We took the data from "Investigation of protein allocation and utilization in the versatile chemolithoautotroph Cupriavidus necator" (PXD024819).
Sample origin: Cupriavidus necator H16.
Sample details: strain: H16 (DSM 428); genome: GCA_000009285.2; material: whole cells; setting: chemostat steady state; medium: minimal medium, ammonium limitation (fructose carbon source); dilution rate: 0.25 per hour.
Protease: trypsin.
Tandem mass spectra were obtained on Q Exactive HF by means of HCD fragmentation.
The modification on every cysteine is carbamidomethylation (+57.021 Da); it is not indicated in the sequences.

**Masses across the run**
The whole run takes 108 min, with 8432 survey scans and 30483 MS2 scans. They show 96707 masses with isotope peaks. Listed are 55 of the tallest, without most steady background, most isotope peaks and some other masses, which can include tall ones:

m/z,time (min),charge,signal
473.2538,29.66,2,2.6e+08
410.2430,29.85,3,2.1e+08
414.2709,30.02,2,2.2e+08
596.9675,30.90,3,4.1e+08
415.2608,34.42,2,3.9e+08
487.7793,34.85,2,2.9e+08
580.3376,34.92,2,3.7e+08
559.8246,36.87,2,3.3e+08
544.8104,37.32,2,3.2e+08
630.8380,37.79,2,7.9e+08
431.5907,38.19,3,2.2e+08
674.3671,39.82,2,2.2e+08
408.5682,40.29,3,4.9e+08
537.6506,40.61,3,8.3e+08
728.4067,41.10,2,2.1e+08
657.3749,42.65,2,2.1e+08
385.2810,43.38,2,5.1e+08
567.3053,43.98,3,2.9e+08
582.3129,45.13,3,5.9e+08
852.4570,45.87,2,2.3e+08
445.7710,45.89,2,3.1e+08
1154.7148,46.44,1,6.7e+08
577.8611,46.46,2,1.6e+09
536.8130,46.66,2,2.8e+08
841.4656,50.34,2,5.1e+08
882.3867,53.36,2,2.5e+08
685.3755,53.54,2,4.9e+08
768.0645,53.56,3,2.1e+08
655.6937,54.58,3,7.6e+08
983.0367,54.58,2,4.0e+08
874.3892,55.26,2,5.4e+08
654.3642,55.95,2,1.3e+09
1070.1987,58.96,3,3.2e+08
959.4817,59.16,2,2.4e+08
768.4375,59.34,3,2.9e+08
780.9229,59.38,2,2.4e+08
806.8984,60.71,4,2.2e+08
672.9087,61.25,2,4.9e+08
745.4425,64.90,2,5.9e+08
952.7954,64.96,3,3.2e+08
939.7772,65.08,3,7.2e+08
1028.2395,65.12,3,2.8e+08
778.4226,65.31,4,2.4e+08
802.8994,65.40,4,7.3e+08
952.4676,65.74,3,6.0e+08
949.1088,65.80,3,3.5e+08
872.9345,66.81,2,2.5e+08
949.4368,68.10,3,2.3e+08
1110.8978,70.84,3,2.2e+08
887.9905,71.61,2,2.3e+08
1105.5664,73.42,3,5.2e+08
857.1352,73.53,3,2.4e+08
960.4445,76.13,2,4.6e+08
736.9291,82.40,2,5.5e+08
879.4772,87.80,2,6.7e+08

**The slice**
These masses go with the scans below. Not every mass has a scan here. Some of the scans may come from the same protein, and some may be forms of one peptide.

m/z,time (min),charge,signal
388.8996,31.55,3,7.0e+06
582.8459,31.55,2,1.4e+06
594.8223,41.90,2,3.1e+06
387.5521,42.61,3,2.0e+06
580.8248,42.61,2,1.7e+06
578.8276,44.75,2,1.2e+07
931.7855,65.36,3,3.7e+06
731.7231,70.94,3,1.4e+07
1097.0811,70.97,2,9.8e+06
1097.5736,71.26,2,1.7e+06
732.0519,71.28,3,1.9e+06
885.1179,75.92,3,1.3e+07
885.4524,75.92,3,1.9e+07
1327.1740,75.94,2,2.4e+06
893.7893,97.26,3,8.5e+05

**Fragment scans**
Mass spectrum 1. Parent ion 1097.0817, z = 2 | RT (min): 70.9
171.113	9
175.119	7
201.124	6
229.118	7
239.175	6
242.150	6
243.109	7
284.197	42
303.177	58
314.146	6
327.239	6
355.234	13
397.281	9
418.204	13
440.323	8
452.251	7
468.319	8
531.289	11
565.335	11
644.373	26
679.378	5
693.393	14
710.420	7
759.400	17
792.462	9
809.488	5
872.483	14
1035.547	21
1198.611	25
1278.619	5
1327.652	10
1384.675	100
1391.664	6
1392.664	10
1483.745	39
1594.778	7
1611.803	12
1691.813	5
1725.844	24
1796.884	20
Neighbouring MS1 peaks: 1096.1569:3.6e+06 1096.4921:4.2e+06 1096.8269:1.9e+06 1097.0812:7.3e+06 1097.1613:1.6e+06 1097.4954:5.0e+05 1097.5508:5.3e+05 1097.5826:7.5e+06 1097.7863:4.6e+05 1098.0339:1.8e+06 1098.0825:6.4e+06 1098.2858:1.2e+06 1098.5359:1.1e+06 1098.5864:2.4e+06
Peak labels:
  175.119 y1 +R
  303.177 y2 +Q
  418.204 y3 +D
  531.289 y4 +L
  644.373 y5 +L
  759.400 y6 +D
  872.483 y7 +L
  1035.547 y8 +Y
  1198.611 y9 +Y
  1327.652 y10 +E
  1384.675 y11 +G
  1483.745 y12 +V
  1611.803 y13 +Q
  1725.844 y14 +N
  1796.884 y15 +A
  171.113 b2 +GL
  284.197 b3 +L
  397.281 b4 +L
  468.319 b5 +A
  710.420 b7 +NQ
  809.488 b8 +V
  1594.778 y13-NH3
  565.335 b6-NH3
  693.393 b7-NH3
  792.462 b8-NH3
  440.323 a5
  201.124 internal-LD-CO
  229.118 internal-LD
  243.109 internal-NQ
  314.146 internal-ANQ
Shortlist: {"GLLLANQVGEYYLDLLDQR": "99%"}

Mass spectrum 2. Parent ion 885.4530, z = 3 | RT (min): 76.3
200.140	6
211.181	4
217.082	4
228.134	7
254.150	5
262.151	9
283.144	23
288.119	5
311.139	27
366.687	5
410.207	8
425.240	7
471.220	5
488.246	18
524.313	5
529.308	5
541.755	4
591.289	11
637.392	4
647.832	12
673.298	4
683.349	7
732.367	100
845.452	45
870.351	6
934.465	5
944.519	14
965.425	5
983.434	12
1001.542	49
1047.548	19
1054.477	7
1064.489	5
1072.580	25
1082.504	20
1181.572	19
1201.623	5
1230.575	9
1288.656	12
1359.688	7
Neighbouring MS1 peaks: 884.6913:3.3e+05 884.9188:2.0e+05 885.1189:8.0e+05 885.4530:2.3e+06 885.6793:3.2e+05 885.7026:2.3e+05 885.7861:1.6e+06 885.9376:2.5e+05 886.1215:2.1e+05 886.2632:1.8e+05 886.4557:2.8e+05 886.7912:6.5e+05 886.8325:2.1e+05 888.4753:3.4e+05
Peak labels:
  262.151 y2 +SR
  488.246 y4 +PE
  732.367 y6 +PF
  366.687 y6^2
  845.452 y7 +L
  944.519 y8 +V
  1001.542 y9 +G
  1072.580 y10 +A
  1201.623 y11 +E
  1288.656 y12 +S
  1359.688 y13 +A
  311.139 b2 +FY
  410.207 b3 +V
  870.351 b7
  983.434 b8 +I
  1082.504 b9 +V
  1181.572 b10 +V
  471.220 y4-NH3
  965.425 b8-H2O
  1064.489 b9-H2O
  283.144 a2
  217.082 internal-SE
  228.134 internal-AGV
  288.119 internal-ASE
Shortlist: {"FYVTEDDIVVLASEAGVLPFPESR with an M+1 precursor": "99%"}

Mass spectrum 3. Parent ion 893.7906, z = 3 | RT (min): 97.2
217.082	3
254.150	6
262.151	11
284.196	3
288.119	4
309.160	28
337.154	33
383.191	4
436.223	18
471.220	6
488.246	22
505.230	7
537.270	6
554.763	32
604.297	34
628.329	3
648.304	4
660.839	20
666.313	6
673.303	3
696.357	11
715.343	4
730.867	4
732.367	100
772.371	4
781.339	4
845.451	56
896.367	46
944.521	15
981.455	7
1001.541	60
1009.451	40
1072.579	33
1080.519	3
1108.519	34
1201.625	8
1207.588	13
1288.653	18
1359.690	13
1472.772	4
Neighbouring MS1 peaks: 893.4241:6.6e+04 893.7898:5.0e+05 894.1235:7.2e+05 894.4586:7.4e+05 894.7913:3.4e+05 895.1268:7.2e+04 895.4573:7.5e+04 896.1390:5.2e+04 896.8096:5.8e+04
Peak labels:
  262.151 y2 +SR
  488.246 y4 +PE
  732.367 y6 +PF
  845.451 y7 +L
  944.521 y8 +V
  1001.541 y9 +G
  1072.579 y10 +A
  1201.625 y11 +E
  1288.653 y12 +S
  1359.690 y13 +A
  1472.772 y14 +L
  337.154 b2 +(+26.02)-FY
  436.223 b3 +V
  537.270 b4 +T
  666.313 b5 +E
  781.339 b6 +D
  896.367 b7 +D
  1009.451 b8 +I
  1108.519 b9 +V
  1207.588 b10 +V
  471.220 y4-NH3
  715.343 y6-NH3
  648.304 b5-H2O
  309.160 a2
  981.455 a8
  1080.519 a9
  217.082 internal-SE
  284.196 internal-VLA
  288.119 internal-ASE
Shortlist: {"(+26.02)-FYVTEDDIVVLASEAGVLPFPESR": "75%", "none of these": "25%"}

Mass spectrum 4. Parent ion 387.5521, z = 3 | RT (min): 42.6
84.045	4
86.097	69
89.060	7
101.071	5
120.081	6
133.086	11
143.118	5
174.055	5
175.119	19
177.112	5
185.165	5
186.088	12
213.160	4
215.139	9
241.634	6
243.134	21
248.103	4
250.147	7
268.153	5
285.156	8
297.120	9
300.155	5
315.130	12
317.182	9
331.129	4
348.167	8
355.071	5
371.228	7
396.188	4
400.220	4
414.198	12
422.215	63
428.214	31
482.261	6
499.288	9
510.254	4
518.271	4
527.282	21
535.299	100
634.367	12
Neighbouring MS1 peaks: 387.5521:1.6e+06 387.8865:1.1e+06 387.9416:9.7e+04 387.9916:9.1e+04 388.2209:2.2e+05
Peak labels:
  175.119 y1 +R
  422.215 y3 +GW(+3.99)
  535.299 y4 +L
  268.153 y4^2
  634.367 y5 +V
  243.134 b2 +LE
  300.155 b3 +G
  428.214 b4 +Q
  527.282 b5 +V
  348.167 y2-NH3
  518.271 y4-NH3
  510.254 b5-NH3
  215.139 a2
  400.220 a4
  499.288 a5
  185.165 internal-VL-CO
  186.088 internal-GQ
  213.160 internal-VL
  248.103 internal-GW(+3.99)
  285.156 internal-GQV
  297.120 internal-EGQ-H2O
  315.130 internal-EGQ
  414.198 internal-EGQV
  84.045 imm(E-H2O)
  86.097 imm(L/I)
  101.071 imm(Q)
Shortlist: {"LEGQVVLGW(+3.99)R": "90%"}

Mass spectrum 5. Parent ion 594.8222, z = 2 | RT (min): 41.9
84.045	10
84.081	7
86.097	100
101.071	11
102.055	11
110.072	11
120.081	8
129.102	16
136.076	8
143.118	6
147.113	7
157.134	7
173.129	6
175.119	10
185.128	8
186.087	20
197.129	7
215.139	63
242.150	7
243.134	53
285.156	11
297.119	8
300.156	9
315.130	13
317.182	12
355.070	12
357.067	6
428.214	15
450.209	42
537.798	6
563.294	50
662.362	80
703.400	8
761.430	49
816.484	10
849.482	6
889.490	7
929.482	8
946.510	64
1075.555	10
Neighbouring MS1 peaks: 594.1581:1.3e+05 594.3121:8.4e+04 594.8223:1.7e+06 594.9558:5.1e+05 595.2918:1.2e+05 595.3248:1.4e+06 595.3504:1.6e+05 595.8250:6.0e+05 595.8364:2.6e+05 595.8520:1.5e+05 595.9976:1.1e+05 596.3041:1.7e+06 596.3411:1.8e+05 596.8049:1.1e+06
Compared with scan 4, this peptide measures about 28.00 Da heavier. The peaks in common include that scan's b2, b3, b4 and y1. Moved by the same mass: scan 4's y3 to 450.209, y4 to 563.294, y5 to 662.362.
Peak labels:
  175.119 y1 +R
  450.209 y3 +GW(+31.99)
  563.294 y4 +L
  662.362 y5 +V
  761.430 y6 +V
  889.490 y7 +Q
  946.510 y8 +G
  1075.555 y9 +E
  243.134 b2 +LE
  300.156 b3 +G
  428.214 b4 +Q
  929.482 y8-NH3
  215.139 a2
  186.087 internal-GQ
  285.156 internal-GQV
  297.119 internal-EGQ-H2O
  315.130 internal-EGQ
  84.045 imm(E-H2O)
  86.097 imm(L/I)
  101.071 imm(Q)
  102.055 imm(E)
Shortlist: {"LEGQVVLGW(+31.99)R": "90%"}

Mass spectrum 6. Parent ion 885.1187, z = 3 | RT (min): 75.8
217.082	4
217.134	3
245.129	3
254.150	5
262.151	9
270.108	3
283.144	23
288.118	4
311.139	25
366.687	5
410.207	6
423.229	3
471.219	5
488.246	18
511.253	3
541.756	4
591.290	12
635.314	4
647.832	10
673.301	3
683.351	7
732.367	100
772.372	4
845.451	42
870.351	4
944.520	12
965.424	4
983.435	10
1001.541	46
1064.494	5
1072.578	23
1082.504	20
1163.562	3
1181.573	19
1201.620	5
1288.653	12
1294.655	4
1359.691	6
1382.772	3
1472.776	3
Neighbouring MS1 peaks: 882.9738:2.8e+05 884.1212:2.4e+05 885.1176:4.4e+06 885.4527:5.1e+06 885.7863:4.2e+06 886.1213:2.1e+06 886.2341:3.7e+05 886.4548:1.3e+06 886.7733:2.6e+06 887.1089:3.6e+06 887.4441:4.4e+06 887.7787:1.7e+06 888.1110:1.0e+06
Peak labels:
  262.151 y2 +SR
  488.246 y4 +PE
  635.314 y5 +F
  732.367 y6 +P
  366.687 y6^2
  845.451 y7 +L
  423.229 y7^2
  944.520 y8 +V
  1001.541 y9 +G
  1072.578 y10 +A
  1201.620 y11 +E
  1288.653 y12 +S
  1359.691 y13 +A
  1472.776 y14 +L
  311.139 b2 +FY
  410.207 b3 +V
  511.253 b4 +T
  870.351 b7 +EDD
  983.435 b8 +I
  1082.504 b9 +V
  1181.573 b10 +V
  1294.655 b11 +L
  471.219 y4-NH3
  965.424 b8-H2O
  1064.494 b9-H2O
  1163.562 b10-H2O
  283.144 a2
  217.082 internal-SE
  217.134 internal-PF-CO
  245.129 internal-PF
  270.108 internal-ASE-H2O
  288.118 internal-ASE
Shortlist: {"FYVTEDDIVVLASEAGVLPFPESR": "99%"}

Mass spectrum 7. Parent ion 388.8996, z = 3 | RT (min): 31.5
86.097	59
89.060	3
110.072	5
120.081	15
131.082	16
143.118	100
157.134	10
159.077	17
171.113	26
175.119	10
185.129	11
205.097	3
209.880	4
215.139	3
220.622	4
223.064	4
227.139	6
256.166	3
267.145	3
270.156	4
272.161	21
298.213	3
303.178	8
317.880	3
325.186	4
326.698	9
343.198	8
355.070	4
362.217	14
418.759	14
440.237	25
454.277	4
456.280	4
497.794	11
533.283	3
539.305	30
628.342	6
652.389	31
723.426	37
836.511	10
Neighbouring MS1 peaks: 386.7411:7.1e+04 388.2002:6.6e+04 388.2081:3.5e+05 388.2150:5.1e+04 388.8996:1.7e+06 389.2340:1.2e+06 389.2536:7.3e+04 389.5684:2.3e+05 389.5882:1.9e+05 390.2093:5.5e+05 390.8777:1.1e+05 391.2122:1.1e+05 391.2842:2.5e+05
Peak labels:
  175.119 y1 +R
  303.178 y2 +Q
  440.237 y3 +H
  220.622 y3^2
  539.305 y4 +V
  270.156 y4^2
  652.389 y5 +L
  326.698 y5^2
  723.426 y6 +A
  362.217 y6^2
  836.511 y7 +L
  418.759 y7^2
  454.277 y8^2 +A
  497.794 y9^2 +S
  171.113 b2 +AV
  143.118 a2
  131.082 internal-SA-CO
  157.134 internal-AL-CO
  159.077 internal-SA
  185.129 internal-AL
  256.166 internal-ALA
  272.161 internal-SAL
  298.213 internal-LAL
  343.198 internal-SALA
  86.097 imm(L/I)
  110.072 imm(H)
Shortlist: {"AVSALALVHQR": "99%"}

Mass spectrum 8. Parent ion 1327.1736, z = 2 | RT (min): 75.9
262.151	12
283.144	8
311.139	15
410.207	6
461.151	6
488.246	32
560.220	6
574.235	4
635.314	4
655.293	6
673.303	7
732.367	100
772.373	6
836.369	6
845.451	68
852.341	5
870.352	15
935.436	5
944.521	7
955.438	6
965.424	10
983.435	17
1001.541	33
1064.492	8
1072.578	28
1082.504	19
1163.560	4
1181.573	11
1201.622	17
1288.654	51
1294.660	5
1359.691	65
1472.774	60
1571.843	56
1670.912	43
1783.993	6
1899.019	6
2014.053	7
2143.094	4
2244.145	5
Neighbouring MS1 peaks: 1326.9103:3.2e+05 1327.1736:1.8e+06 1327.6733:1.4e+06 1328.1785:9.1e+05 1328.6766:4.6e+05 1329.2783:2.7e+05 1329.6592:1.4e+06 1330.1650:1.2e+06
The same neutral mass as scan 6, at another charge and at about the same time. The peaks in common include scan 6's y7, y8, y9, y10, y11, y12, y13 and y14.
Peak labels:
  262.151 y2 +SR
  488.246 y4 +PE
  635.314 y5 +F
  732.367 y6 +P
  845.451 y7 +L
  944.521 y8 +V
  1001.541 y9 +G
  1072.578 y10 +A
  1201.622 y11 +E
  1288.654 y12 +S
  1359.691 y13 +A
  1472.774 y14 +L
  1571.843 y15 +V
  1670.912 y16 +V
  1783.993 y17 +I
  1899.019 y18 +D
  2014.053 y19 +D
  2143.094 y20 +E
  2244.145 y21 +T
  311.139 b2 +FY
  410.207 b3 +V
  870.352 b7
  983.435 b8 +I
  1082.504 b9 +V
  1181.573 b10 +V
  1294.660 b11 +L
  852.341 b7-H2O
  965.424 b8-H2O
  1064.492 b9-H2O
  1163.560 b10-H2O
  283.144 a2
  955.438 a8
  461.151 internal-TEDD
Shortlist: {"FYVTEDDIVVLASEAGVLPFPESR": "99%"}

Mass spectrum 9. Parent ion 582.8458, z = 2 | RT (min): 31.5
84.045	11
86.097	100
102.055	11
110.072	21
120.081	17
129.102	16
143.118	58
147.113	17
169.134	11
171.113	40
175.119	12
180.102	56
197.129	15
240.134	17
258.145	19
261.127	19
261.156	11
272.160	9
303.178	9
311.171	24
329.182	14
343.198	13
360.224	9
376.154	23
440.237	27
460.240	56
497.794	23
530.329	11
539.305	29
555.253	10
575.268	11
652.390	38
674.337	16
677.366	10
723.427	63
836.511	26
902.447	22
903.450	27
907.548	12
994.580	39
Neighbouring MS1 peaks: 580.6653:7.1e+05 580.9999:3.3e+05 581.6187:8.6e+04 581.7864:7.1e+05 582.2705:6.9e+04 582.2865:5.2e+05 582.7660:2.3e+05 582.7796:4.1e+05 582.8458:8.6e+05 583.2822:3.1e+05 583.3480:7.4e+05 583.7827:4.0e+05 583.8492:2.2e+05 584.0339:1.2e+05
The same neutral mass as scan 7, at another charge and at about the same time. Shared peaks include that scan's y1, y2, y3, y4, y5, y6, y7 and y9^2.
Peak labels:
  175.119 y1 +R
  303.178 y2 +Q
  440.237 y3 +H
  539.305 y4 +V
  652.390 y5 +L
  723.427 y6 +A
  836.511 y7 +L
  907.548 y8 +A
  994.580 y9 +S
  497.794 y9^2
  171.113 b2 +AV
  258.145 b3 +S
  329.182 b4 +A
  240.134 b3-H2O
  311.171 b4-H2O
  143.118 a2
  272.160 internal-SAL
  343.198 internal-SALA
  84.045 imm(Q-NH3)
  86.097 imm(L/I)
  110.072 imm(H)
Shortlist: {"AVSALALVHQR": "99%"}
Looks chimeric with: LM(+15.99)DIVDPTDK [z=2] - y1 147.113, b2 261.127, b3 376.154, y4 460.240, y5 575.268, y6 674.337, y8 902.447

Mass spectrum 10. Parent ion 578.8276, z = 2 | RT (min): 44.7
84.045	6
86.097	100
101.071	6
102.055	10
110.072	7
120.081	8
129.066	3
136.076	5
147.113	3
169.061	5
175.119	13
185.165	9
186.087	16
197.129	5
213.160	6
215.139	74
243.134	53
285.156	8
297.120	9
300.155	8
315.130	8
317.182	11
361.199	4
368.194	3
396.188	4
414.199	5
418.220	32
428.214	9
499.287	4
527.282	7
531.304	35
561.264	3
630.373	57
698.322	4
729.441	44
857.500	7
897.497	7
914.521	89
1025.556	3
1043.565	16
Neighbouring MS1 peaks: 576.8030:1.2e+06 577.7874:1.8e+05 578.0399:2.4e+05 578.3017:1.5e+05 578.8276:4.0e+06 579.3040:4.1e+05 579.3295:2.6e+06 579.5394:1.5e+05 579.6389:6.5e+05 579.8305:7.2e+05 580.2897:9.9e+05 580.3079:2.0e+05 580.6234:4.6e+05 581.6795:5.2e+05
Relative to scan 4, the neutral mass is about 3.99 Da lighter. The peaks in common include that scan's b2, b3, b4, b5 and y1. Shifted by that mass: that scan's y3 to 418.220, y4 to 531.304, y5 to 630.373.
Peak labels:
  175.119 y1 +R
  361.199 y2 +W
  418.220 y3 +G
  531.304 y4 +L
  630.373 y5 +V
  729.441 y6 +V
  857.500 y7 +Q
  914.521 y8 +G
  1043.565 y9 +E
  243.134 b2 +LE
  300.155 b3 +G
  428.214 b4 +Q
  527.282 b5 +V
  897.497 y8-NH3
  1025.556 y9-H2O
  215.139 a2
  499.287 a5
  185.165 internal-VL-CO
  186.087 internal-GQ
  213.160 internal-VL
  285.156 internal-GQV
  297.120 internal-EGQ-H2O
  315.130 internal-EGQ
  414.199 internal-EGQV
  84.045 imm(E-H2O)
  86.097 imm(L/I)
  101.071 imm(Q)
  102.055 imm(E)
Shortlist: {"LEGQVVLGWR": "99%"}

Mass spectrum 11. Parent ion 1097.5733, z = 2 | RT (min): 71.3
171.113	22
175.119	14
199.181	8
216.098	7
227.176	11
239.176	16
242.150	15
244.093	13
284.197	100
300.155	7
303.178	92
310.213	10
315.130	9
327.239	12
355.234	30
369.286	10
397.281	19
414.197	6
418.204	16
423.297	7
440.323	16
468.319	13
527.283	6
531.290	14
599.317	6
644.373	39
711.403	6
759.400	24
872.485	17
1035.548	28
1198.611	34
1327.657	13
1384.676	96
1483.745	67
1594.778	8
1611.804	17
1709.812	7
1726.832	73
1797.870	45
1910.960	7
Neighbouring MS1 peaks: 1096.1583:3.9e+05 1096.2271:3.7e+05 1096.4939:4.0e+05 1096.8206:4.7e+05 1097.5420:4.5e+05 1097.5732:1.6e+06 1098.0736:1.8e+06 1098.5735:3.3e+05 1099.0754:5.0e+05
Relative to scan 1, the neutral mass is about 0.98 Da heavier. Recurring here: scan 1's y6, y7, y8, y9, y10, y11, y12 and y13. Shifted by that mass: that scan's b7 to 711.403, y14 to 1726.832, y15 to 1797.870.
Peak labels:
  175.119 y1 +R
  303.178 y2 +Q
  418.204 y3 +D
  531.290 y4 +L
  644.373 y5 +L
  759.400 y6 +D
  872.485 y7 +L
  1035.548 y8 +Y
  1198.611 y9 +Y
  1327.657 y10 +E
  1384.676 y11 +G
  1483.745 y12 +V
  1611.804 y13 +Q
  1726.832 y14 +N(+0.98)
  1797.870 y15 +A
  1910.960 y16 +L
  171.113 b2 +GL
  284.197 b3 +L
  397.281 b4 +L
  468.319 b5 +A
  711.403 b7 +N(+0.98)Q
  1594.778 y13-NH3
  1709.812 y14-NH3
  369.286 a4
  440.323 a5
  199.181 internal-LL-CO
  216.098 internal-N(+0.98)Q-CO
  227.176 internal-LL
  244.093 internal-N(+0.98)Q
  300.155 internal-LAN(+0.98)
  315.130 internal-AN(+0.98)Q
  414.197 internal-AN(+0.98)QV
Shortlist: {"GLLLAN(+0.98)QVGEYYLDLLDQR": "99%"}

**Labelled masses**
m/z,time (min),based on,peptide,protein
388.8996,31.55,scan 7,AVSALALVHQR,gltB1
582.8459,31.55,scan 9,AVSALALVHQR,gltB1
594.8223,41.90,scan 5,LEGQVVLGW(+31.99)R,gltB1
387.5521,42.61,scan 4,LEGQVVLGW(+3.99)R,gltB1
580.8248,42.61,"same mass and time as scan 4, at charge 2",LEGQVVLGW(+3.99)R,gltB1
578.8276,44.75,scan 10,LEGQVVLGWR,gltB1
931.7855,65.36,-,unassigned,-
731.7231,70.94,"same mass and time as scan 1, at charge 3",GLLLANQVGEYYLDLLDQR,gltB1
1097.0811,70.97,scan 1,GLLLANQVGEYYLDLLDQR,gltB1
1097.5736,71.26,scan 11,GLLLAN(+0.98)QVGEYYLDLLDQR,gltB1
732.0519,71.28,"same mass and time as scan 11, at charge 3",GLLLAN(+0.98)QVGEYYLDLLDQR,gltB1
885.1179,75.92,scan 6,FYVTEDDIVVLASEAGVLPFPESR,gltB1
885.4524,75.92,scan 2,FYVTEDDIVVLASEAGVLPFPESR with an M+1 precursor,gltB1
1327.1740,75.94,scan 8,FYVTEDDIVVLASEAGVLPFPESR,gltB1
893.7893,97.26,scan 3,(+26.02)-FYVTEDDIVVLASEAGVLPFPESR (uncertain),"gltB1, if the peptide is right"

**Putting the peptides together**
- Scans 1, 2, 4, 5, 6, 7, 8, 9, 10 and 11: 4 peptides of Glutamate synthase [NADPH] large chain (gltB1, Q0K672). These scans cover residues 141-150, 228-257 and 402-425 of its 1601 residues. Scan 3 may belong here too.